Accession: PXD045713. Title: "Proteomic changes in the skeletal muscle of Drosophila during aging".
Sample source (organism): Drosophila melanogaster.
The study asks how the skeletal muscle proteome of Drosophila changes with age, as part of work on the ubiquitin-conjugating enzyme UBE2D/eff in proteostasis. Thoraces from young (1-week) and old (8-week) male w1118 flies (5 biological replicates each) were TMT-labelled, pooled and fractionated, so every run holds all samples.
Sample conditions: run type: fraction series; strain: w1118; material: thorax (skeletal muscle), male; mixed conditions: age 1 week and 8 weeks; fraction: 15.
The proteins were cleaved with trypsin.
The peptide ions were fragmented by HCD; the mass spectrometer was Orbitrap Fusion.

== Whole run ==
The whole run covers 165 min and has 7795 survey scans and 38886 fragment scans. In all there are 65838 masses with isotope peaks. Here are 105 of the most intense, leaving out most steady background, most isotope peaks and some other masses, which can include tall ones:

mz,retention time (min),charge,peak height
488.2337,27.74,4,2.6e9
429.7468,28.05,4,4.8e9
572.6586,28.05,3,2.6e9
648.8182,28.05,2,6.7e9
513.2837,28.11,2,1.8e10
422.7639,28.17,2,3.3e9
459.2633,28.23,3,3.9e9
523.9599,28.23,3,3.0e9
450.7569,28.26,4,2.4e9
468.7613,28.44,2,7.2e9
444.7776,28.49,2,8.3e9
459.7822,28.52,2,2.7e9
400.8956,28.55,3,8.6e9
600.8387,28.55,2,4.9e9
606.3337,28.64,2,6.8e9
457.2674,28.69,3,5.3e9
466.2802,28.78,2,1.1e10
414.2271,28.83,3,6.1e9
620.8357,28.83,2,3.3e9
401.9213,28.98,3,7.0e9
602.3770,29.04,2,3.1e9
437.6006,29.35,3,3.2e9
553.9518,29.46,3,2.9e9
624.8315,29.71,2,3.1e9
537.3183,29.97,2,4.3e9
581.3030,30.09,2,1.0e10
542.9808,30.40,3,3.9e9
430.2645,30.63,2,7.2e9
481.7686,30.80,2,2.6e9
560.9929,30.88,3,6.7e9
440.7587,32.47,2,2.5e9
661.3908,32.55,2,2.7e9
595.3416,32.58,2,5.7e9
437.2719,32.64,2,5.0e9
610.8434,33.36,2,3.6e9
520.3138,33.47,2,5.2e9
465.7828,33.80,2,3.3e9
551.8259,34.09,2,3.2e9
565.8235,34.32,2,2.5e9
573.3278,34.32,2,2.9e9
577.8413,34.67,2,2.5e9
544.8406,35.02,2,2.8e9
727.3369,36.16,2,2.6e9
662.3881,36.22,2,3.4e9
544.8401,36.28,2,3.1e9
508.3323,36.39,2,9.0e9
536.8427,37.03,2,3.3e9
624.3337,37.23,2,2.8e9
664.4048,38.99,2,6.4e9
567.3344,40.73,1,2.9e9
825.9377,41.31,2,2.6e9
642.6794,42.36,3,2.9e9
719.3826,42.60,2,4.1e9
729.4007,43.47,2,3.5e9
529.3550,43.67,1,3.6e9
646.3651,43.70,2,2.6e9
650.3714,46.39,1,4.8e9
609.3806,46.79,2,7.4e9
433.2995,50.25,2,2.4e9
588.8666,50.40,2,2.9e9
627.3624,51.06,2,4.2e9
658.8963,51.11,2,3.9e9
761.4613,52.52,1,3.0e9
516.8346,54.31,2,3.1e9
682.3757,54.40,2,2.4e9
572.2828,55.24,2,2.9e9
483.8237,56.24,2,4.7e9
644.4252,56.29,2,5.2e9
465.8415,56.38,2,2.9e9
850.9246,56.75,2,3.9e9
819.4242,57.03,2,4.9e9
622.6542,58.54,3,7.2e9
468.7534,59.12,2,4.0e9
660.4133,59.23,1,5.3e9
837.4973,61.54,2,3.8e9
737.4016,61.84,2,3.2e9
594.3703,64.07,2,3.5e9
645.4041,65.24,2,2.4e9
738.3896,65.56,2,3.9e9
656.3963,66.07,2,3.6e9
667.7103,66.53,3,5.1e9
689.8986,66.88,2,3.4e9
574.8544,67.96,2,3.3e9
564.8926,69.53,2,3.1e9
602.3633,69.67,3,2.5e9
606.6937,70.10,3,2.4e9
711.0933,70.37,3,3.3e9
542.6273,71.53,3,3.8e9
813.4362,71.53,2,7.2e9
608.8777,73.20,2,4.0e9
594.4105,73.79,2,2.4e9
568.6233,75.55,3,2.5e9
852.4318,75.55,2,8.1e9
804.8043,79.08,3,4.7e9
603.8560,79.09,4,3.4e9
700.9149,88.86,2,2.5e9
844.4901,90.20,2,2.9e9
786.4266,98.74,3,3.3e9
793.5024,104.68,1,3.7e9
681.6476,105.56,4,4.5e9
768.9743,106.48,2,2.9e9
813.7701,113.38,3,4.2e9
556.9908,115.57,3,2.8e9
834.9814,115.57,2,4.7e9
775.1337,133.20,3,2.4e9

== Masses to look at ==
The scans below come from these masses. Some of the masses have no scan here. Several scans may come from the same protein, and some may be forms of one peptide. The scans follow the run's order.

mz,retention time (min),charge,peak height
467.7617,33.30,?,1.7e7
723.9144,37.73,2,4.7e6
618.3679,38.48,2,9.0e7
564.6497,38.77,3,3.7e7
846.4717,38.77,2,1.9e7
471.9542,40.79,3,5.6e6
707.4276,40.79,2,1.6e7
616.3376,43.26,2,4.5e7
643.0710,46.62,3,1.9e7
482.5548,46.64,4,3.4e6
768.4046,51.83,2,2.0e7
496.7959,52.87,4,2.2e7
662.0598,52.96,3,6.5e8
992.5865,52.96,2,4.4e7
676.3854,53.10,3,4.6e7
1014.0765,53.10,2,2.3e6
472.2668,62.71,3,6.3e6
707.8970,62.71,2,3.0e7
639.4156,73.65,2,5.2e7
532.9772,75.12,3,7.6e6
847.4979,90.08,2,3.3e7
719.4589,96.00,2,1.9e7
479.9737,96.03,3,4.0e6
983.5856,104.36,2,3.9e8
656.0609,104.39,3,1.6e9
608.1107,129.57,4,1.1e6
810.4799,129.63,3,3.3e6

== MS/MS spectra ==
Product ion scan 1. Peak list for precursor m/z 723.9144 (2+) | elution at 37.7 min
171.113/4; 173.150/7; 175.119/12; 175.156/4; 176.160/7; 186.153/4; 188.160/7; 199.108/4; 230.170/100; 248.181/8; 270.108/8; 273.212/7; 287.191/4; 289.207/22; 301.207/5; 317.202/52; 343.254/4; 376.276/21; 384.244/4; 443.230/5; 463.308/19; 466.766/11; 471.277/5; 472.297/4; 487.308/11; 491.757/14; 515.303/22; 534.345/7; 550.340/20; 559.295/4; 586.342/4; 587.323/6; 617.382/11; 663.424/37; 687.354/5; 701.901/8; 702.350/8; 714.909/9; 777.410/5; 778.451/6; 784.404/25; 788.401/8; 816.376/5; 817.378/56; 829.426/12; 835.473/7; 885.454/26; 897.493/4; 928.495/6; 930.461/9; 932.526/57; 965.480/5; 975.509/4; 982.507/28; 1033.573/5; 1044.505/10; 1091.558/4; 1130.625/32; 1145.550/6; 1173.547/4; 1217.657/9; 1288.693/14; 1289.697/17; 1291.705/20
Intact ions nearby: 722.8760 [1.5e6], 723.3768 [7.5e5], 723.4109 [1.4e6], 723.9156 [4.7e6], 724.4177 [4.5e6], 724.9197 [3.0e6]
Candidate: [TMT6plex]-SPTPGDLSSK[TMT6plex] (0.99)
Protein: RNA-binding protein Pasilla (ps, A0A0B4KGY6)
Fragment annotation: 171.113 = int PT-CO; 199.108 = int PT; 230.170 = whole tag; 270.108 = int PGD; 289.207 = a1; 317.202 = b1; 376.276 = y1; 463.308 = y2; 466.766 = y7++; 487.308 = a3; 515.303 = b3; 550.340 = y3; 663.424 = y4; 714.909 = precursor-H2O++; 778.451 = y5; 784.404 = b6; 835.473 = y6; 897.493 = b7; 932.526 = y7; 1033.573 = y8; 1130.625 = y9

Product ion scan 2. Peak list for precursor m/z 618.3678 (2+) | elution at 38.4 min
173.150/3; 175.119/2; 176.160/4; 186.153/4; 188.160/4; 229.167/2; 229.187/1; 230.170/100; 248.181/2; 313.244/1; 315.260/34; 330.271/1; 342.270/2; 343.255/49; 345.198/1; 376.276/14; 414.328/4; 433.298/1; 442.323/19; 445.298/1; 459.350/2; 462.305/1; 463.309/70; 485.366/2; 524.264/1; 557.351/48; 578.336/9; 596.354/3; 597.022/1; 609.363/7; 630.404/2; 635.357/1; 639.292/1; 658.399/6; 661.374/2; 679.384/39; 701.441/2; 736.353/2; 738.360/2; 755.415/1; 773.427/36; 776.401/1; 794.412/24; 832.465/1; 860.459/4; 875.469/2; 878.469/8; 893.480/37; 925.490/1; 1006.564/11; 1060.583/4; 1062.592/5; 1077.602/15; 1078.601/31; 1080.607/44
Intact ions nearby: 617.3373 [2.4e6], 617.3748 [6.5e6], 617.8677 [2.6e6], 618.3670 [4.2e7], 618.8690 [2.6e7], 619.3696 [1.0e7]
Candidate: [TMT6plex]-IVDTDSK[TMT6plex] (0.99)
Protein: RNA-binding protein Pasilla (ps, A0A0B4KGY6)
Fragment annotation: 230.170 = whole tag; 315.260 = a1; 343.255 = b1; 376.276 = y1; 414.328 = a2; 442.323 = b2; 445.298 = y2-H2O; 463.309 = y2; 557.351 = b3; 578.336 = y3; 609.363 = precursor-H2O++; 630.404 = a4; 658.399 = b4; 661.374 = y4-H2O; 679.384 = y4; 755.415 = b5-H2O; 773.427 = b5; 776.401 = y5-H2O; 794.412 = y5; 832.465 = a6; 860.459 = b6; 875.469 = y6-H2O; 893.480 = y6

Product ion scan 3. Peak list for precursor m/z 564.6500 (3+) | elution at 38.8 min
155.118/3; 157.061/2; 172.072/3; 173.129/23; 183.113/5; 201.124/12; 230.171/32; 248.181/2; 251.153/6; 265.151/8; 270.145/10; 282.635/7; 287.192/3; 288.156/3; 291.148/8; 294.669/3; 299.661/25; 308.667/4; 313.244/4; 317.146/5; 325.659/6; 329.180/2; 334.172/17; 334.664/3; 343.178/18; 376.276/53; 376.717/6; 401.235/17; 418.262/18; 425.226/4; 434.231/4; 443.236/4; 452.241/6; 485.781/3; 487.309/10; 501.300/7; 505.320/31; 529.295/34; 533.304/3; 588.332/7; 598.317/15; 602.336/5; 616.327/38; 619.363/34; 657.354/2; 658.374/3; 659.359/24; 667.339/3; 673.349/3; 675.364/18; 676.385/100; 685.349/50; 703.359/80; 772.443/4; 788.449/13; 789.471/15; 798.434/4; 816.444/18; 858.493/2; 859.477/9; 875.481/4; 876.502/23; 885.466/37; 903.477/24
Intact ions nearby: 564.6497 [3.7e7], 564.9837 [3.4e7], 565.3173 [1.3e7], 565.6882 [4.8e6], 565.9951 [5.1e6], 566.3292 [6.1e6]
Candidate: [TMT6plex]-GNQSSISLGNEK[TMT6plex] (0.99)
Protein: SAXO downstream of blistered (Sdb, A1Z9M5)
Fragment annotation: 172.072 = int GN; 173.129 = int SI-CO; 183.113 = int SI-H2O; 201.124 = int SI; 230.171 = whole tag; 270.145 = int SSI-H2O; 287.192 = b1; 288.156 = int SSI; 376.276 = y1; 401.235 = b2; 487.309 = y2-H2O; 501.300 = a3; 505.320 = y2; 529.295 = b3; 588.332 = a4; 598.317 = b4-H2O; 602.336 = y3-NH3; 616.327 = b4; 619.363 = y3; 658.374 = y4-H2O; 659.359 = y4-NH3; 675.364 = a5; 676.385 = y4; 685.349 = b5-H2O; 703.359 = b5; 772.443 = y5-NH3; 788.449 = a6; 789.471 = y5; 798.434 = b6-H2O; 816.444 = b6; 858.493 = y6-H2O; 859.477 = y6-NH3; 875.481 = a7; 876.502 = y6; 885.466 = b7-H2O; 903.477 = b7

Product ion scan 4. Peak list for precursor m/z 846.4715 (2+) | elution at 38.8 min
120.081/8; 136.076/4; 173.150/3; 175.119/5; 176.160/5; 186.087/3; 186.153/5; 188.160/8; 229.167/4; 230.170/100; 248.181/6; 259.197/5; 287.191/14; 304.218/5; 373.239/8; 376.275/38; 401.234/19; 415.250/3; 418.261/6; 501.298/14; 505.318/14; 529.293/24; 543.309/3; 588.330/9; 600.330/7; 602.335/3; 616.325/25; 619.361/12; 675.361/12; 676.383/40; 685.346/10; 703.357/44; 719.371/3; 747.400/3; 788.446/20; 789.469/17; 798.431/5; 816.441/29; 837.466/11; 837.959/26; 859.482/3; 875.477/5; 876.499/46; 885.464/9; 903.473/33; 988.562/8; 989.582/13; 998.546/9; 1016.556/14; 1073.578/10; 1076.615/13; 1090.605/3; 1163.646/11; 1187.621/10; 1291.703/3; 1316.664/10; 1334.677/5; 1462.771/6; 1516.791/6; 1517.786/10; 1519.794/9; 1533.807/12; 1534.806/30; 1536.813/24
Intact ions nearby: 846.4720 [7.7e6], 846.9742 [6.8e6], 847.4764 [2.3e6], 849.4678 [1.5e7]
The same neutral mass as scan 3, in a different charge state and at about the same time. Shared peaks include that scan's b6, b7, y1, y2, y3, y4, y5 and y6.
Candidate: [TMT6plex]-GNQSSISLGNEK[TMT6plex] (0.99)
Protein: SAXO downstream of blistered (Sdb, A1Z9M5)
Fragment annotation: 230.170 = whole tag; 259.197 = a1; 287.191 = b1; 373.239 = a2; 376.275 = y1; 401.234 = b2; 501.298 = a3; 505.318 = y2; 529.293 = b3; 588.330 = a4; 602.335 = y3-NH3; 616.325 = b4; 619.361 = y3; 675.361 = a5; 676.383 = y4; 685.346 = b5-H2O; 703.357 = b5; 788.446 = a6; 789.469 = y5; 798.431 = b6-H2O; 816.441 = b6; 837.466 = precursor-H2O++; 837.959 = precursor-NH3++; 875.477 = a7; 876.499 = y6; 885.464 = b7-H2O; 903.473 = b7; 988.562 = a8; 989.582 = y7; 998.546 = b8-H2O; 1016.556 = b8; 1073.578 = b9; 1076.615 = y8; 1163.646 = y9; 1187.621 = b10; 1291.703 = y10; 1316.664 = b11

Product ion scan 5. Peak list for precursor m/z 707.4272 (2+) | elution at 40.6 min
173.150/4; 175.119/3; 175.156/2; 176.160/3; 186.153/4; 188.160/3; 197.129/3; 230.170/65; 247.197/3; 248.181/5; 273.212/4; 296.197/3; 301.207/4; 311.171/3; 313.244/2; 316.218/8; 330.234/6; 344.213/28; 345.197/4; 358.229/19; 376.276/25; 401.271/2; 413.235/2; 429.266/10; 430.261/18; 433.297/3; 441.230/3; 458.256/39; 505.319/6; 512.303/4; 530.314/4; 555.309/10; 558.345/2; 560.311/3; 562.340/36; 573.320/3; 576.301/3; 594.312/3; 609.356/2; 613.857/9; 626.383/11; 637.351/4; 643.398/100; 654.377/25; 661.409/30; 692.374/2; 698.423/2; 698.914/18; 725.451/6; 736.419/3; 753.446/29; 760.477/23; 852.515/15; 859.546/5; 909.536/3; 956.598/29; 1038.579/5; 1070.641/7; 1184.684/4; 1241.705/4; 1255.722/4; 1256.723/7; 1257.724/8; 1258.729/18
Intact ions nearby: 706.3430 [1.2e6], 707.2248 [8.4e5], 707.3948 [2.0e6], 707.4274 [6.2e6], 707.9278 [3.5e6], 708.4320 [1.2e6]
Candidate: [TMT6plex]-NNPVVVGEK[TMT6plex] (0.99)
Protein: AN1-type zinc finger protein 6 (Q8WQ62)
Fragment annotation: 197.129 = int PV; 230.170 = whole tag; 296.197 = int PVV; 311.171 = int NPV; 316.218 = a1; 344.213 = b1; 376.276 = y1; 430.261 = a2; 441.230 = b2-NH3; 458.256 = b2; 505.319 = y2; 555.309 = b3; 562.340 = y3; 626.383 = a4; 637.351 = b4-NH3; 643.398 = y4-H2O; 654.377 = b4; 661.409 = y4; 698.423 = precursor-H2O++; 698.914 = precursor-NH3++; 725.451 = a5; 736.419 = b5-NH3; 753.446 = b5; 760.477 = y5; 852.515 = b6; 859.546 = y6; 909.536 = b7; 956.598 = y7; 1038.579 = b8; 1070.641 = y8

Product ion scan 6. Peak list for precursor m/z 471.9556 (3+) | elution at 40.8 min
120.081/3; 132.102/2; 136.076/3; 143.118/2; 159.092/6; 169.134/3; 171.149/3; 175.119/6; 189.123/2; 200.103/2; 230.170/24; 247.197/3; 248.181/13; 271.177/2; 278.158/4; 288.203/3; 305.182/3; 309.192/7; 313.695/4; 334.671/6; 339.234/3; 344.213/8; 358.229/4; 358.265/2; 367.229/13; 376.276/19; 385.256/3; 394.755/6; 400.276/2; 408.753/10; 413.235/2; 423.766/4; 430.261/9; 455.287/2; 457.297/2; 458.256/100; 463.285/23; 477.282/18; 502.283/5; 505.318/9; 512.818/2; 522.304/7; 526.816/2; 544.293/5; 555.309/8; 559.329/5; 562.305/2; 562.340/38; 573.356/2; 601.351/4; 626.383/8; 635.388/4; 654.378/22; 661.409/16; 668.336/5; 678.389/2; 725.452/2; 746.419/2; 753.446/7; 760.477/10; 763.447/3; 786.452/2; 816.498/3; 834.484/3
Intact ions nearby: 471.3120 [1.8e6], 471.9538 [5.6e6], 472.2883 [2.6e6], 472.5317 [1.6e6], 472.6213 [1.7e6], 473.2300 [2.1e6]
The same neutral mass as scan 5, in a different charge state and at about the same time. Shared peaks include scan 5's b3, b4, b5, y1, y2, y3, y4 and y5.
Candidate: [TMT6plex]-NNPVVVGEK[TMT6plex] (0.99)
Protein: AN1-type zinc finger protein 6 (Q8WQ62)
Fragment annotation: 230.170 = whole tag; 344.213 = b1; 358.265 = y1-H2O; 376.276 = y1; 430.261 = a2; 458.256 = b2; 505.318 = y2; 526.816 = y8-H2O++; 555.309 = b3; 562.340 = y3; 626.383 = a4; 654.378 = b4; 661.409 = y4; 725.452 = a5; 753.446 = b5; 760.477 = y5

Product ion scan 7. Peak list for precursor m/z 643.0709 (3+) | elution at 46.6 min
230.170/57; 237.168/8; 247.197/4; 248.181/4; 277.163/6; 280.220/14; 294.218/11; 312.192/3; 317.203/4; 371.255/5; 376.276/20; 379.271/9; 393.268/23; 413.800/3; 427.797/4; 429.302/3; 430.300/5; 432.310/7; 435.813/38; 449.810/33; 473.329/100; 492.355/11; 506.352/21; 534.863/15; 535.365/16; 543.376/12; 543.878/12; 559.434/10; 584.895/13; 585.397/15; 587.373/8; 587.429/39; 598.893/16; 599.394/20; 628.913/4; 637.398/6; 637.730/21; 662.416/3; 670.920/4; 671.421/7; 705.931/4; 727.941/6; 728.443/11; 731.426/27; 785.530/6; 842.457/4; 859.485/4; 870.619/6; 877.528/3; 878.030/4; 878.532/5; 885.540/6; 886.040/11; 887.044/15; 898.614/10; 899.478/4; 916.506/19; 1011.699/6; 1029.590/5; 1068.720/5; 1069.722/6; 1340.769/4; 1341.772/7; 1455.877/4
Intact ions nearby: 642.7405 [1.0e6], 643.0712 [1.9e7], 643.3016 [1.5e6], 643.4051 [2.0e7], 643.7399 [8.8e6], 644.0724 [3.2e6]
Candidate: [TMT6plex]-K[TMT6plex]PTLLGQSGNPK[TMT6plex] (0.99)
Protein: Lethal (1) G0289, isoform D (l(1)G0289, A0ACD4DAV1)
Fragment annotation: 230.170 = whole tag; 237.168 = y2++; 294.218 = b1++; 312.192 = int PTL; 376.276 = y1; 393.268 = b3++; 449.810 = b4++; 473.329 = y2; 506.352 = b5++; 534.863 = b6++; 535.365 = b6++ isotope; 559.434 = a1; 587.373 = y3; 587.429 = b1; 598.893 = b7++; 599.394 = b7++ isotope; 637.398 = precursor-NH3+++; 670.920 = b9++; 671.421 = b9++ isotope; 727.941 = b10++; 731.426 = y5; 785.530 = b3; 842.457 = y6-NH3; 859.485 = y6; 870.619 = a4; 898.614 = b4; 899.478 = y7-NH3; 916.506 = y7; 1011.699 = b5; 1029.590 = y8; 1068.720 = b6; 1069.722 = b6 isotope; 1340.769 = y11

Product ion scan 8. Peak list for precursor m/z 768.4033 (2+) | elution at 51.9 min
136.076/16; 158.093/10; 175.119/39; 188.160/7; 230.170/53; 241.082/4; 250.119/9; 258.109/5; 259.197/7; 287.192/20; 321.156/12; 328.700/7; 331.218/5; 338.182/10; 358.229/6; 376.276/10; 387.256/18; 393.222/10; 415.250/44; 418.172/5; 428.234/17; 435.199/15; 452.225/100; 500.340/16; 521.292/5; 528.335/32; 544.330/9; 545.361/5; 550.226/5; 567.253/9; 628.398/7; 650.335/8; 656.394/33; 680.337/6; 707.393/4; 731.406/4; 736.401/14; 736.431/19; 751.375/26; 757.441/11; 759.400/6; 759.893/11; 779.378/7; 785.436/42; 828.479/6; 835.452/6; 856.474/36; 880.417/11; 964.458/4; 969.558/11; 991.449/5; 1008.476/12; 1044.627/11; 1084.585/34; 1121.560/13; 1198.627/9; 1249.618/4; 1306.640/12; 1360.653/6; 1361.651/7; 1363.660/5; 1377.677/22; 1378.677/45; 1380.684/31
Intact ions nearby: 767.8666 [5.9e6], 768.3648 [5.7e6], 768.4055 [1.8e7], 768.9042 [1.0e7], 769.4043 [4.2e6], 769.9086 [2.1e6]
Candidate: [TMT6plex]-GQLQEALDNYR (0.99)
Protein: UDP-N-acetylglucosamine--peptide N-acetylglucosaminyltransferase 110 kDa subunit (sxc, Q7KJA9)
Fragment annotation: 136.076 = imm Y; 158.093 = y1-NH3; 175.119 = y1; 230.170 = whole tag; 258.109 = int QE; 259.197 = a1; 287.192 = b1; 321.156 = y2-NH3; 338.182 = y2; 387.256 = a2; 415.250 = b2; 435.199 = y3-NH3; 452.225 = y3; 500.340 = a3; 528.335 = b3; 550.226 = y4-NH3; 567.253 = y4; 628.398 = a4; 656.394 = b4; 680.337 = y5; 751.375 = y6; 757.441 = a5; 759.400 = precursor-H2O++; 759.893 = precursor-NH3++; 785.436 = b5; 828.479 = a6; 856.474 = b6; 880.417 = y7; 969.558 = b7; 991.449 = y8-NH3; 1008.476 = y8; 1084.585 = b8; 1121.560 = y9; 1198.627 = b9; 1249.618 = y10

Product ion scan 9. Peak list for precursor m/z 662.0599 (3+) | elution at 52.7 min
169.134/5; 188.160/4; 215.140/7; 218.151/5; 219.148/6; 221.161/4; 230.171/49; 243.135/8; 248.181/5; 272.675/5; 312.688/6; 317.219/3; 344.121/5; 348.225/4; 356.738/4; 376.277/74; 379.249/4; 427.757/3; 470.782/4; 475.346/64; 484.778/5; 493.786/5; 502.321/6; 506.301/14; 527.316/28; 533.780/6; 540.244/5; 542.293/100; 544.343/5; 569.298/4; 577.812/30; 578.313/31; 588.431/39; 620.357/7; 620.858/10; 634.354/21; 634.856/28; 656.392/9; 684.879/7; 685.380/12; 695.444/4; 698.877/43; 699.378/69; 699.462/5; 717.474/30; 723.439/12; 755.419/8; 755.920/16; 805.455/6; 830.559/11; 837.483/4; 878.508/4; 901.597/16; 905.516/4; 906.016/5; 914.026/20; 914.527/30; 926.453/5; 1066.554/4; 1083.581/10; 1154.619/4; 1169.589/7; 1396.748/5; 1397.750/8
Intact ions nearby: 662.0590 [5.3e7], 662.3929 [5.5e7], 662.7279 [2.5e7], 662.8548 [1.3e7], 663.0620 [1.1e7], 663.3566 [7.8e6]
Candidate: [TMT6plex]-GTRPVNNDALEIVK[TMT6plex] (0.99)
Protein: Trifunctional enzyme subunit alpha, mitochondrial (Mtpalpha, Q9V397)
Fragment annotation: 215.140 = int LE-CO; 230.171 = whole tag; 243.135 = int LE; 272.675 = b3++; 312.688 = b4-NH3++; 344.121 = int NND; 376.277 = y1; 427.757 = b6++; 475.346 = y2; 484.778 = b7++; 527.316 = b3-NH3; 533.780 = b8-NH3++; 540.244 = int PVNND; 542.293 = b8++; 544.343 = b3; 569.298 = b9-NH3++; 577.812 = b9++; 578.313 = b9++ isotope; 588.431 = y3; 634.354 = b10++; 634.856 = b10++ isotope; 656.392 = precursor-NH3+++; 698.877 = b11++; 699.378 = b11++ isotope; 699.462 = y4-H2O; 717.474 = y4; 723.439 = b5-NH3; 755.419 = b12++; 830.559 = y5; 837.483 = b6-NH3; 901.597 = y6; 1066.554 = b8-NH3; 1083.581 = b8; 1154.619 = b9; 1396.748 = b11; 1397.750 = b11 isotope

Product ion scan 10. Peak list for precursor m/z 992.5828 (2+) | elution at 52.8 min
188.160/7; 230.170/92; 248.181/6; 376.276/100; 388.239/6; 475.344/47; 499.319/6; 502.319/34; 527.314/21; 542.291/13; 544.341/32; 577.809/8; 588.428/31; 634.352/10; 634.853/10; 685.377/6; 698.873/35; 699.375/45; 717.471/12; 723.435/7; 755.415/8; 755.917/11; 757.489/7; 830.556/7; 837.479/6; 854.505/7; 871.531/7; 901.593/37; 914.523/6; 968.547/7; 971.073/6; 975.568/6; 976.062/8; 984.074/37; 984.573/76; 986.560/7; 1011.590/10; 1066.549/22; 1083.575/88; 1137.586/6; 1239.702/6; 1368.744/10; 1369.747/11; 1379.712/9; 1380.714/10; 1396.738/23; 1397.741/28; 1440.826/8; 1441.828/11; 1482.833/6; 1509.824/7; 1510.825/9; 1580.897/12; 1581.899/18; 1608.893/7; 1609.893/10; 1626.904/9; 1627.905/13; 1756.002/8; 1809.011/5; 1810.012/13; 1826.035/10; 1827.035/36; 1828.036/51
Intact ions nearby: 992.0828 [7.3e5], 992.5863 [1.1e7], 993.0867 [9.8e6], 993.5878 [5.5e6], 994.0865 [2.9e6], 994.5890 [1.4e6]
Same neutral mass as scan 9, in a different charge state and at about the same time. Recurring here: that scan's b11++, b12++, y1, y2, y3, y4, y5 and y6.
Candidate: [TMT6plex]-GTRPVNNDALEIVK[TMT6plex] (0.99)
Protein: Trifunctional enzyme subunit alpha, mitochondrial (Mtpalpha, Q9V397)
Fragment annotation: 230.170 = whole tag; 376.276 = y1; 388.239 = b2; 475.344 = y2; 527.314 = b3-NH3; 542.291 = b8++; 544.341 = b3; 577.809 = b9++; 588.428 = y3; 634.352 = b10++; 634.853 = b10++ isotope; 698.873 = b11++; 699.375 = b11++ isotope; 717.471 = y4; 723.435 = b5-NH3; 755.415 = b12++; 755.917 = b12++ isotope; 830.556 = y5; 837.479 = b6-NH3; 854.505 = b6; 901.593 = y6; 968.547 = b7; 984.074 = precursor-NH3++; 984.573 = precursor-NH3++ isotope; 1066.549 = b8-NH3; 1083.575 = b8; 1137.586 = b9-NH3; 1368.744 = a11; 1369.747 = a11 isotope; 1379.712 = b11-NH3; 1380.714 = b11-NH3 isotope; 1396.738 = b11; 1397.741 = b11 isotope; 1440.826 = y11; 1441.828 = y11 isotope; 1509.824 = b12; 1510.825 = b12 isotope; 1580.897 = a13; 1581.899 = a13 isotope; 1608.893 = b13; 1609.893 = b13 isotope

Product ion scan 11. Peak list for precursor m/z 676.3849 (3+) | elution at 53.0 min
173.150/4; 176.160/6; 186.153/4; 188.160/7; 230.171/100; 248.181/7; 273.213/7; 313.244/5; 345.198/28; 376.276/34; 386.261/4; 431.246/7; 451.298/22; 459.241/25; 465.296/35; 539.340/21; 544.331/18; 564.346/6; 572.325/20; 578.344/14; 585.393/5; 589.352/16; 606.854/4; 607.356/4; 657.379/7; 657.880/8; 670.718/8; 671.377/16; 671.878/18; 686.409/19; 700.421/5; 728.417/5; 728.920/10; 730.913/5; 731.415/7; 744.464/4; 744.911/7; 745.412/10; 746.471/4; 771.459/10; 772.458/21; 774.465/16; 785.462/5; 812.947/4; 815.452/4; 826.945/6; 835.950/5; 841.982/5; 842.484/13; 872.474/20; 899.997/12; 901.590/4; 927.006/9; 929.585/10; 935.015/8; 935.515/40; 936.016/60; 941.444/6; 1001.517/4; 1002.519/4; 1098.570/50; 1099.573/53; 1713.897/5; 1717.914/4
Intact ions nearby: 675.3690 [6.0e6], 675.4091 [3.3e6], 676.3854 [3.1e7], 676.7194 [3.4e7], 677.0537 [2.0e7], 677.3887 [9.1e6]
Candidate: [TMT6plex]-DNLK[TMT6plex]PEGEFYK[TMT6plex] (0.99)
Protein: SAXO downstream of blistered (Sdb, A1Z9M5)
Fragment annotation: 230.171 = whole tag; 345.198 = b1; 376.276 = y1; 431.246 = a2; 459.241 = b2; 465.296 = b4++; 539.340 = y2; 544.331 = a3; 572.325 = b3; 578.344 = b6++; 585.393 = int NLK[TMT6plex]; 606.854 = b7++; 607.356 = b7++ isotope; 670.718 = precursor-NH3+++; 671.377 = b8++; 671.878 = b8++ isotope; 686.409 = y3; 728.417 = y8++; 744.911 = b9++; 745.412 = b9++ isotope; 815.452 = y4; 841.982 = y10++; 872.474 = y5; 901.590 = a4; 929.585 = b4; 1001.517 = y6; 1002.519 = y6 isotope; 1098.570 = y7; 1099.573 = y7 isotope

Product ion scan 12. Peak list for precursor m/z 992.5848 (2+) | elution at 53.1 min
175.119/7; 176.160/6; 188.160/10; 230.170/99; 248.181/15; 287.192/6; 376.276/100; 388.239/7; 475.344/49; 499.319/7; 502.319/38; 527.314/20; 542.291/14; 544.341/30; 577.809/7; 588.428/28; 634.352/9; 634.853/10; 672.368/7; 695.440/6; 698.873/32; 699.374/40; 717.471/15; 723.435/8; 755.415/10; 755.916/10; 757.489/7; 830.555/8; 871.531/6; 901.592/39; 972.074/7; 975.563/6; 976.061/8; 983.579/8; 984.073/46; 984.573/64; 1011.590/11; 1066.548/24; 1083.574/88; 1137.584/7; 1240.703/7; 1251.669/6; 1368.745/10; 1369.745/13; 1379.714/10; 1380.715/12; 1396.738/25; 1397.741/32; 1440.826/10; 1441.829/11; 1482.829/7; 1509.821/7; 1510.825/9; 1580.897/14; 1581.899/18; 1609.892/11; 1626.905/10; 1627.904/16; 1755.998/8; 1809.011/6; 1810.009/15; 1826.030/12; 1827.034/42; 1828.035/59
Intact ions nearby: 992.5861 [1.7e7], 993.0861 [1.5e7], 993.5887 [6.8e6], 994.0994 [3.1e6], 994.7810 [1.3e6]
The same neutral mass as scan 9, at another charge and at about the same time. Shared peaks include scan 9's b11++, b12++, y1, y2, y3, y4, y5 and y6.
Candidate: [TMT6plex]-GTRPVNNDALEIVK[TMT6plex] (0.99)
Protein: Trifunctional enzyme subunit alpha, mitochondrial (Mtpalpha, Q9V397)
Fragment annotation: 230.170 = whole tag; 287.192 = b1; 376.276 = y1; 388.239 = b2; 475.344 = y2; 527.314 = b3-NH3; 542.291 = b8++; 544.341 = b3; 577.809 = b9++; 588.428 = y3; 634.352 = b10++; 634.853 = b10++ isotope; 698.873 = b11++; 699.374 = b11++ isotope; 717.471 = y4; 723.435 = b5-NH3; 755.415 = b12++; 755.916 = b12++ isotope; 830.555 = y5; 901.592 = y6; 983.579 = precursor-H2O++; 984.073 = precursor-NH3++; 984.573 = precursor-NH3++ isotope; 1066.548 = b8-NH3; 1083.574 = b8; 1137.584 = b9-NH3; 1368.745 = a11; 1369.745 = a11 isotope; 1379.714 = b11-NH3; 1380.715 = b11-NH3 isotope; 1396.738 = b11; 1397.741 = b11 isotope; 1440.826 = y11; 1441.829 = y11 isotope; 1509.821 = b12; 1510.825 = b12 isotope

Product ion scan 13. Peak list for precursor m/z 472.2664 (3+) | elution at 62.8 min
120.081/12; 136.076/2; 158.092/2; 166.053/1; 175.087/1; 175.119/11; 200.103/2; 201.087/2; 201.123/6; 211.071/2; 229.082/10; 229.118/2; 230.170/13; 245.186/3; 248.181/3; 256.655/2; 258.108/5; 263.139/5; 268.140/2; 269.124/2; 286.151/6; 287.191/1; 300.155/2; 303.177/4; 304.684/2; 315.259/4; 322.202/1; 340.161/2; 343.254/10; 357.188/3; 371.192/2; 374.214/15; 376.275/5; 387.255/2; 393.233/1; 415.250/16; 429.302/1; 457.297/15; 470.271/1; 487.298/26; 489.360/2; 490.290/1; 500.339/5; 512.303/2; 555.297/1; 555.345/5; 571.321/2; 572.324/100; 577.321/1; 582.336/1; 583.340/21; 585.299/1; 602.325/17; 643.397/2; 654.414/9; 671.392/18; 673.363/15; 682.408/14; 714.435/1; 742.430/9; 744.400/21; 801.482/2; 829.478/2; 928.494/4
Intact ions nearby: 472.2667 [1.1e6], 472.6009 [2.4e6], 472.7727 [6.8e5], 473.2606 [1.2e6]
Candidate: [TMT6plex]-LNDVAADLAQR (0.99)
Protein: FI04003p (CG1371-RA, B9EQR0)
Fragment annotation: 158.092 = y1-NH3; 175.119 = y1; 200.103 = int AQ; 201.123 = int DL-CO; 229.118 = int DL; 230.170 = whole tag; 258.108 = int AAD; 286.151 = y2-NH3; 300.155 = int ADL; 303.177 = y2; 315.259 = a1; 343.254 = b1; 357.188 = y3-NH3; 371.192 = int AADL; 374.214 = y3; 429.302 = a2; 457.297 = b2; 470.271 = y4-NH3; 487.298 = y4; 555.297 = b3-NH3; 572.324 = b3; 585.299 = y5-NH3; 602.325 = y5; 643.397 = a4; 671.392 = b4; 673.363 = y6; 714.435 = a5; 742.430 = b5; 744.400 = y7; 928.494 = b7

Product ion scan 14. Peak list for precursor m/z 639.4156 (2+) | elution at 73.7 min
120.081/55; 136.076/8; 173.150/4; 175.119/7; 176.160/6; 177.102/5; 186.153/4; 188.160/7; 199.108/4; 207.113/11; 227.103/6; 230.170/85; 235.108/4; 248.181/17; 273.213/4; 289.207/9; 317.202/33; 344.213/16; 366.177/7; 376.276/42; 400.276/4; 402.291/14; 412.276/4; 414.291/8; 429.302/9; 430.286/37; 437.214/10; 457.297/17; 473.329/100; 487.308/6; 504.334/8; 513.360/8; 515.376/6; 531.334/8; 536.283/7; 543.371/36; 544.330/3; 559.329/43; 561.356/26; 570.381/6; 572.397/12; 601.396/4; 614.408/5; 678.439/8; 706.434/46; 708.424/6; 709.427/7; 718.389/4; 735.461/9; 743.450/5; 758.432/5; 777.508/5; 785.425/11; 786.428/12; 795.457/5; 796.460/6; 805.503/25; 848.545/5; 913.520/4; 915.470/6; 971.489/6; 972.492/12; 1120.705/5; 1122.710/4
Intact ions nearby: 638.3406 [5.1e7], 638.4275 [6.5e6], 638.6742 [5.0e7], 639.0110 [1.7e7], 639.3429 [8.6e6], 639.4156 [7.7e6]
Candidate: [TMT6plex]-SLLYVPK[TMT6plex] (0.99)
Protein: Heat shock protein 83 (Gp93, Q9VAY2)
Fragment annotation: 136.076 = imm Y; 230.170 = whole tag; 289.207 = a1; 317.202 = b1; 376.276 = y1; 402.291 = a2; 412.276 = b2-H2O; 430.286 = b2; 473.329 = y2; 515.376 = a3; 543.371 = b3; 572.397 = y3; 678.439 = a4; 706.434 = b4; 735.461 = y4; 777.508 = a5; 805.503 = b5; 848.545 = y5

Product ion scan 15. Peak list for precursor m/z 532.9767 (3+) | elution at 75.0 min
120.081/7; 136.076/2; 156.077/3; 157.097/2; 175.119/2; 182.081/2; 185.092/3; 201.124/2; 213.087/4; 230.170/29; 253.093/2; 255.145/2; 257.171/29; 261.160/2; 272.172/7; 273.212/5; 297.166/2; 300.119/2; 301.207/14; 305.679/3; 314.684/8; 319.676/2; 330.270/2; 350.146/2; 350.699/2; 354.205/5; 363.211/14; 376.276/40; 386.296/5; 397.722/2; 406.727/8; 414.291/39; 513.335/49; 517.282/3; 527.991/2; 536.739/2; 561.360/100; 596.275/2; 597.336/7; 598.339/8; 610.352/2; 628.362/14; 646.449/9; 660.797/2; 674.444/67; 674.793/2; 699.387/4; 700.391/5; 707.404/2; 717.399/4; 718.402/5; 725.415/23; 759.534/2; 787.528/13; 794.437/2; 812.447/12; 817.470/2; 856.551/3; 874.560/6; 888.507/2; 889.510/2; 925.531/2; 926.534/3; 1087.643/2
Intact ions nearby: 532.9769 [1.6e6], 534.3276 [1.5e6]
Candidate: [TMT6plex]-EASLSVALPVEPR (0.60); another sequence or form (0.40)
Protein: FAD-dependent oxidoreductase domain-containing protein 1 (CG3270, A8WHM4), if the peptide is right
Fragment annotation: 175.119 = y1; 230.170 = whole tag; 255.145 = y2-NH3; 272.172 = y2; 517.282 = b3; 597.336 = y5; 699.387 = b5-H2O; 717.399 = b5
Likely co-fragmented peptide: [TMT6plex]-ALFIISPDHK[TMT6plex]/3 at m/z 533.66, with 376.276 = y1; 414.291 = b2; 513.335 = y2; 561.360 = b3; 628.362 = y3; 674.444 = b4; 725.415 = y4; 787.528 = b5; 812.447 = y5; 874.560 = b6; 925.531 = y6

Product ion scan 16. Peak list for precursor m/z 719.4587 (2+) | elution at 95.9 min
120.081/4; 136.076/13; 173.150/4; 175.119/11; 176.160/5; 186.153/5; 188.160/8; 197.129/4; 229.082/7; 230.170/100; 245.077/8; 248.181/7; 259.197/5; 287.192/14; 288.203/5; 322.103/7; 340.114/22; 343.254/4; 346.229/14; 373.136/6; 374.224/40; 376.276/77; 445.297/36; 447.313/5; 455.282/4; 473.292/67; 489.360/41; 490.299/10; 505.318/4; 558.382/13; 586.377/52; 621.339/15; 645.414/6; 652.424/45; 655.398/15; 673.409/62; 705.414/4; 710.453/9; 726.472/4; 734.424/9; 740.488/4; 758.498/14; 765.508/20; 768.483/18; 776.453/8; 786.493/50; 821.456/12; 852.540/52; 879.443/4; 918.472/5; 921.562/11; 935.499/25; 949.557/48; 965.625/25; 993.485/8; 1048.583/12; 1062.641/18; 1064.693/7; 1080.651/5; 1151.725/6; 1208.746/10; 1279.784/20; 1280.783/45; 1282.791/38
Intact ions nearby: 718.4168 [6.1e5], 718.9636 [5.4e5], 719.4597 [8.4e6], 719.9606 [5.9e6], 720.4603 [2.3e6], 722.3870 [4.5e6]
Candidate: [TMT6plex]-GSVISLYLK[TMT6plex] (0.99)
Protein: Heat shock protein 83 (Gp93, Q9VAY2)
Fragment annotation: 136.076 = imm Y; 230.170 = whole tag; 259.197 = a1; 287.192 = b1; 346.229 = a2; 374.224 = b2; 376.276 = y1; 445.297 = a3; 455.282 = b3-H2O; 473.292 = b3; 489.360 = y2; 558.382 = a4; 586.377 = b4; 645.414 = a5; 652.424 = y3; 655.398 = b5-H2O; 673.409 = b5; 710.453 = precursor-H2O++; 758.498 = a6; 765.508 = y4; 768.483 = b6-H2O; 786.493 = b6; 852.540 = y5; 921.562 = a7; 949.557 = b7; 965.625 = y6; 1062.641 = b8; 1064.693 = y7; 1151.725 = y8

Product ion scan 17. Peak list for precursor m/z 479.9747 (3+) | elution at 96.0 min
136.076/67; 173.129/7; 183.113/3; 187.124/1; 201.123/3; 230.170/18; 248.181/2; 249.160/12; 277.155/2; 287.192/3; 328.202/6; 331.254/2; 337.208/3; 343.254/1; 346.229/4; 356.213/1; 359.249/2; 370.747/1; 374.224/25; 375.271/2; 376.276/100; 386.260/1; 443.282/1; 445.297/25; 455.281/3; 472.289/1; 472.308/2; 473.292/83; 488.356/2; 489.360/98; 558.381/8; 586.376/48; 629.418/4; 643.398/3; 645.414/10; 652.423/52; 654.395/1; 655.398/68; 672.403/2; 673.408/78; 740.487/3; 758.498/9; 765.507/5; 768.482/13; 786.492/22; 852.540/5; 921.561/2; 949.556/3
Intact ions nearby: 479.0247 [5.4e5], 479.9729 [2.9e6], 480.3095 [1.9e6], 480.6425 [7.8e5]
Same neutral mass as scan 16, at another charge and at about the same time. Shared peaks include scan 16's b5, b6, b7, y1, y2, y3, y4 and y5.
Candidate: [TMT6plex]-GSVISLYLK[TMT6plex] (0.99)
Protein: Heat shock protein 83 (Gp93, Q9VAY2)
Fragment annotation: 136.076 = imm Y; 173.129 = int IS-CO; 183.113 = int IS-H2O; 201.123 = int IS; 230.170 = whole tag; 249.160 = int LY-CO; 277.155 = int LY; 287.192 = b1; 346.229 = a2; 356.213 = b2-H2O; 359.249 = y1-NH3; 374.224 = b2; 376.276 = y1; 445.297 = a3; 455.281 = b3-H2O; 473.292 = b3; 489.360 = y2; 558.381 = a4; 586.376 = b4; 645.414 = a5; 652.423 = y3; 655.398 = b5-H2O; 673.408 = b5; 758.498 = a6; 765.507 = y4; 768.482 = b6-H2O; 786.492 = b6; 852.540 = y5; 921.561 = a7; 949.556 = b7

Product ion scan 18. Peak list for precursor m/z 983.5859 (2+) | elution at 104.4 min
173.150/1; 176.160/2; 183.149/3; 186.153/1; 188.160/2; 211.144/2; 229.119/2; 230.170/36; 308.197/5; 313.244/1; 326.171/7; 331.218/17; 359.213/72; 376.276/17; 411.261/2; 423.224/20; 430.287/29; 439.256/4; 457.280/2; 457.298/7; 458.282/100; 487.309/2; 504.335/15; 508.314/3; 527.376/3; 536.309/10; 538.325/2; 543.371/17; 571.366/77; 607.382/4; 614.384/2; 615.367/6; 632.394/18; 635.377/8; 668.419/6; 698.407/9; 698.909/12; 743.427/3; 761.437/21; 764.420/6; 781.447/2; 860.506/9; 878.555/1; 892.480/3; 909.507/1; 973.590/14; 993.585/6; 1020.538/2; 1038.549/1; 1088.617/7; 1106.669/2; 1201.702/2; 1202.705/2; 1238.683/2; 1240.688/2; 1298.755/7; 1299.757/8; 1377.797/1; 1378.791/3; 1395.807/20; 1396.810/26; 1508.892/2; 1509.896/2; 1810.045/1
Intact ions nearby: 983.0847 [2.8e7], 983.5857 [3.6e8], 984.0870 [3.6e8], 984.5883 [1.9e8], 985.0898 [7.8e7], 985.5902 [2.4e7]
Candidate: [TMT6plex]-EVLPPIDLVEQQK[TMT6plex] (0.99)
Protein: NADH dehydrogenase [ubiquinone] 1 alpha subcomplex subunit 7 (ND-B14.5A, Q8SYB3)
Fragment annotation: 183.149 = int LP-CO; 211.144 = int LP; 229.119 = int ID; 230.170 = whole tag; 308.197 = int LPP; 326.171 = int PID; 331.218 = a1; 359.213 = b1; 376.276 = y1; 423.224 = int PPID; 430.287 = a2; 439.256 = int PIDL; 458.282 = b2; 487.309 = y2-NH3; 504.335 = y2; 536.309 = int PPIDL; 538.325 = int PIDLV; 543.371 = a3; 571.366 = b3; 614.384 = y3-H2O; 615.367 = y3-NH3; 632.394 = y3; 635.377 = int PPIDLV; 668.419 = b4; 698.407 = y10++; 698.909 = y10++ isotope; 743.427 = y4-H2O; 761.437 = y4; 860.506 = y5; 878.555 = b6; 973.590 = y6; 993.585 = b7; 1088.617 = y7; 1106.669 = b8; 1201.702 = y8; 1202.705 = y8 isotope; 1298.755 = y9; 1299.757 = y9 isotope; 1377.797 = y10-H2O; 1378.791 = y10-NH3; 1395.807 = y10; 1396.810 = y10 isotope; 1508.892 = y11; 1509.896 = y11 isotope

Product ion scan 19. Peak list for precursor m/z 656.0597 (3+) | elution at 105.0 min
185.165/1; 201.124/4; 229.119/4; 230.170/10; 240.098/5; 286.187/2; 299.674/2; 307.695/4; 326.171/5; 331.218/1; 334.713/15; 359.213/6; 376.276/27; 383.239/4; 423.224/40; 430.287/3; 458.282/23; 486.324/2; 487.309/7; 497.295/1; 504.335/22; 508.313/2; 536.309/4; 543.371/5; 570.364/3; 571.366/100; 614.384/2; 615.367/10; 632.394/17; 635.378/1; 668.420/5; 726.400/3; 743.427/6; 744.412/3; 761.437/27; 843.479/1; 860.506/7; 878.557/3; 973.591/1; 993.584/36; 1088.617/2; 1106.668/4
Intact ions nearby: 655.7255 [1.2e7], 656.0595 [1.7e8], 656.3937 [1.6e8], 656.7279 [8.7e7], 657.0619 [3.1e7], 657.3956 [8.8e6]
Same neutral mass as scan 18, at another charge. Recurring here: that scan's b8, y1, y2, y3, y4, y5, y6 and y7.
Candidate: [TMT6plex]-EVLPPIDLVEQQK[TMT6plex] (0.99)
Protein: NADH dehydrogenase [ubiquinone] 1 alpha subcomplex subunit 7 (ND-B14.5A, Q8SYB3)
Fragment annotation: 201.124 = int ID-CO; 229.119 = int ID; 230.170 = whole tag; 326.171 = int PID; 331.218 = a1; 359.213 = b1; 376.276 = y1; 423.224 = int PPID; 430.287 = a2; 458.282 = b2; 486.324 = y2-H2O; 487.309 = y2-NH3; 504.335 = y2; 536.309 = int PPIDL; 543.371 = a3; 571.366 = b3; 614.384 = y3-H2O; 615.367 = y3-NH3; 632.394 = y3; 635.378 = int PPIDLV; 668.420 = b4; 743.427 = y4-H2O; 744.412 = y4-NH3; 761.437 = y4; 843.479 = y5-NH3; 860.506 = y5; 878.557 = b6; 973.591 = y6; 993.584 = b7; 1088.617 = y7; 1106.668 = b8

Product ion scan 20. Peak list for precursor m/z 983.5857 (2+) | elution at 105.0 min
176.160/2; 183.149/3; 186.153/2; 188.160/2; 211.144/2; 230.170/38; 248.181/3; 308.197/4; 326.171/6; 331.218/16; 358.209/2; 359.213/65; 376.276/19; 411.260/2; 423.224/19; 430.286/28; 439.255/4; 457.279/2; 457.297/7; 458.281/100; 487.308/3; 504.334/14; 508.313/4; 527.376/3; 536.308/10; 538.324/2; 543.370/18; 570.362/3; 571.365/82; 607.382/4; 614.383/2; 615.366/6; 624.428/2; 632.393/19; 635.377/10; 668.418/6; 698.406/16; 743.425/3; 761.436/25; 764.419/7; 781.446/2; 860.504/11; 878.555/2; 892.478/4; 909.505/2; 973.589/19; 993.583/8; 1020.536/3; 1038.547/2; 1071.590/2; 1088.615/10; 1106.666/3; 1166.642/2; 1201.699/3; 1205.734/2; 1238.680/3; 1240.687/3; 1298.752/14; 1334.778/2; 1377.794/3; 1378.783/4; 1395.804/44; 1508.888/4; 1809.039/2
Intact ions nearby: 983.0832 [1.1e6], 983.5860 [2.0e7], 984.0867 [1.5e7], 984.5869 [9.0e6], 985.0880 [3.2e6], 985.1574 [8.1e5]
Same precursor as scan 18. The peaks in common include scan 18's y5, y6, y7, y8, y9, y10, y10++ and y11.
Candidate: [TMT6plex]-EVLPPIDLVEQQK[TMT6plex] (0.99)
Protein: NADH dehydrogenase [ubiquinone] 1 alpha subcomplex subunit 7 (ND-B14.5A, Q8SYB3)
Fragment annotation: 183.149 = int LP-CO; 211.144 = int LP; 230.170 = whole tag; 308.197 = int LPP; 326.171 = int PID; 331.218 = a1; 359.213 = b1; 376.276 = y1; 423.224 = int PPID; 430.286 = a2; 439.255 = int PIDL; 458.281 = b2; 487.308 = y2-NH3; 504.334 = y2; 536.308 = int PPIDL; 538.324 = int PIDLV; 543.370 = a3; 571.365 = b3; 614.383 = y3-H2O; 615.366 = y3-NH3; 632.393 = y3; 635.377 = int PPIDLV; 668.418 = b4; 698.406 = y10++; 743.425 = y4-H2O; 761.436 = y4; 860.504 = y5; 878.555 = b6; 973.589 = y6; 993.583 = b7; 1071.590 = y7-NH3; 1088.615 = y7; 1106.666 = b8; 1201.699 = y8; 1205.734 = b9; 1298.752 = y9; 1334.778 = b10; 1377.794 = y10-H2O; 1378.783 = y10-NH3; 1395.804 = y10; 1508.888 = y11

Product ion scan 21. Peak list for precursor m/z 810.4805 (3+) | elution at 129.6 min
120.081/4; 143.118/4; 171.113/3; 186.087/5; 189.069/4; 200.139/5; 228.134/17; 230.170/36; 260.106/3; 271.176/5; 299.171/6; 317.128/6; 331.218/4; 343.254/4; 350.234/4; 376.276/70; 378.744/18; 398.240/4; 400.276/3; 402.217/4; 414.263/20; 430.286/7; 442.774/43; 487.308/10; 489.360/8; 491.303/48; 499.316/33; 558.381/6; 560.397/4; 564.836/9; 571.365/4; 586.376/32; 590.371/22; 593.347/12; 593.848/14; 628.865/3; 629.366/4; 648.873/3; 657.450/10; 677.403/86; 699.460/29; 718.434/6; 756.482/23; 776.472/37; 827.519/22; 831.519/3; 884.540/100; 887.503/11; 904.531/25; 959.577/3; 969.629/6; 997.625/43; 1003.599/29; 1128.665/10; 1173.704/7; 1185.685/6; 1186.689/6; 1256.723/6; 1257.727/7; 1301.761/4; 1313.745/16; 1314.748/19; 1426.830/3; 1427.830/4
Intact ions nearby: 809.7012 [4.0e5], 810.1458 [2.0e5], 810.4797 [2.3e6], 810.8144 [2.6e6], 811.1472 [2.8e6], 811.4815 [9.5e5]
Candidate: [TMT6plex]-TVGVLGAGLMGAGIVQVSVDK[TMT6plex] (0.99)
Protein: Trifunctional enzyme subunit alpha, mitochondrial (Mtpalpha, Q9V397)
Fragment annotation: 143.118 = int LG-CO; 171.113 = int LG; 186.087 = int GAG; 189.069 = int MG; 200.139 = int VQ-CO; 228.134 = int VQ; 230.170 = whole tag; 260.106 = int MGA; 299.171 = int LGAG; 317.128 = int MGAG; 331.218 = b1; 376.276 = y1; 398.240 = int GIVQ; 430.286 = b2; 487.308 = b3; 491.303 = y2; 558.381 = a4; 586.376 = b4; 590.371 = y3; 677.403 = y4; 699.460 = b5; 756.482 = b6; 776.472 = y5; 827.519 = b7; 884.540 = b8; 887.503 = y6-NH3; 904.531 = y6; 969.629 = a9; 997.625 = b9; 1003.599 = y7; 1128.665 = b10; 1173.704 = y9; 1185.685 = b11; 1186.689 = b11 isotope; 1256.723 = b12; 1257.727 = b12 isotope; 1301.761 = y11; 1313.745 = b13; 1314.748 = b13 isotope; 1426.830 = b14; 1427.830 = b14 isotope

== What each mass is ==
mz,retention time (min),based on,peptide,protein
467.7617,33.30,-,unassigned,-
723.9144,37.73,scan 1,[TMT6plex]-SPTPGDLSSK[TMT6plex],ps
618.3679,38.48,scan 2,[TMT6plex]-IVDTDSK[TMT6plex],ps
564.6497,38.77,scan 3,[TMT6plex]-GNQSSISLGNEK[TMT6plex],Sdb
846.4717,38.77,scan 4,[TMT6plex]-GNQSSISLGNEK[TMT6plex],Sdb
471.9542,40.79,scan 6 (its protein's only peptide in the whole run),[TMT6plex]-NNPVVVGEK[TMT6plex],AN1-type zinc finger protein 6 (Q8WQ62) (rests on one peptide)
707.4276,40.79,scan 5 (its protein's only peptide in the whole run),[TMT6plex]-NNPVVVGEK[TMT6plex],AN1-type zinc finger protein 6 (Q8WQ62) (rests on one peptide)
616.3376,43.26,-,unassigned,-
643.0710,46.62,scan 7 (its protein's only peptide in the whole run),[TMT6plex]-K[TMT6plex]PTLLGQSGNPK[TMT6plex],"Lethal (1) G0289, isoform D (A0ACD4DAV1) (rests on one peptide)"
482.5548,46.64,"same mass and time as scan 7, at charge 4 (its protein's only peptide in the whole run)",[TMT6plex]-K[TMT6plex]PTLLGQSGNPK[TMT6plex],"Lethal (1) G0289, isoform D (A0ACD4DAV1) (rests on one peptide)"
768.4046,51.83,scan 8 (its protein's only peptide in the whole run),[TMT6plex]-GQLQEALDNYR,sxc (rests on one peptide)
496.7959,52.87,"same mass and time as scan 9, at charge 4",[TMT6plex]-GTRPVNNDALEIVK[TMT6plex],Mtpalpha
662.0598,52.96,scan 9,[TMT6plex]-GTRPVNNDALEIVK[TMT6plex],Mtpalpha
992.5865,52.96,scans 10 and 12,[TMT6plex]-GTRPVNNDALEIVK[TMT6plex],Mtpalpha
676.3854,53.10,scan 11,[TMT6plex]-DNLK[TMT6plex]PEGEFYK[TMT6plex],Sdb
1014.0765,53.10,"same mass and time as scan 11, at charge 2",[TMT6plex]-DNLK[TMT6plex]PEGEFYK[TMT6plex],Sdb
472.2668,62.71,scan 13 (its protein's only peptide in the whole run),[TMT6plex]-LNDVAADLAQR,FI04003p (B9EQR0) (rests on one peptide)
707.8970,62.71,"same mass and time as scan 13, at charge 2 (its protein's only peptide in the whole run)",[TMT6plex]-LNDVAADLAQR,FI04003p (B9EQR0) (rests on one peptide)
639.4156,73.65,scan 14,[TMT6plex]-SLLYVPK[TMT6plex],Gp93
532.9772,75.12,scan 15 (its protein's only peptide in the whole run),[TMT6plex]-EASLSVALPVEPR (uncertain),"FAD-dependent oxidoreductase domain-containing protein 1 (A8WHM4), if the peptide is right (rests on one peptide)"
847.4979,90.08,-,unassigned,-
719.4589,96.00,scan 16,[TMT6plex]-GSVISLYLK[TMT6plex],Gp93
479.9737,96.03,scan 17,[TMT6plex]-GSVISLYLK[TMT6plex],Gp93
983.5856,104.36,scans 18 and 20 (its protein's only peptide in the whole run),[TMT6plex]-EVLPPIDLVEQQK[TMT6plex],ND-B14.5A (rests on one peptide)
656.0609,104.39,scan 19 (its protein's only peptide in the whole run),[TMT6plex]-EVLPPIDLVEQQK[TMT6plex],ND-B14.5A (rests on one peptide)
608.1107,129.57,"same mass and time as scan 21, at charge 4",[TMT6plex]-TVGVLGAGLMGAGIVQVSVDK[TMT6plex],Mtpalpha
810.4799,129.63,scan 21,[TMT6plex]-TVGVLGAGLMGAGIVQVSVDK[TMT6plex],Mtpalpha

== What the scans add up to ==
- Scans 1 and 2: 2 peptides of RNA-binding protein Pasilla (ps, A0A0B4KGY6). These scans cover residues 354-360 and 682-691 of its 780 residues.
- Scans 3, 4 and 11: 2 peptides of SAXO downstream of blistered (Sdb, A1Z9M5). These scans cover residues 3440-3450 and 3956-3967 of its 4012 residues.
- Scans 9, 10, 12 and 21: 2 peptides of Trifunctional enzyme subunit alpha, mitochondrial (Mtpalpha, Q9V397). These scans cover residues 375-395 and 657-670 of its 783 residues.
- Scans 14, 16 and 17: 2 peptides of Heat shock protein 83 (Gp93, Q9VAY2). These scans cover residues 244-252 and 385-391 of its 787 residues.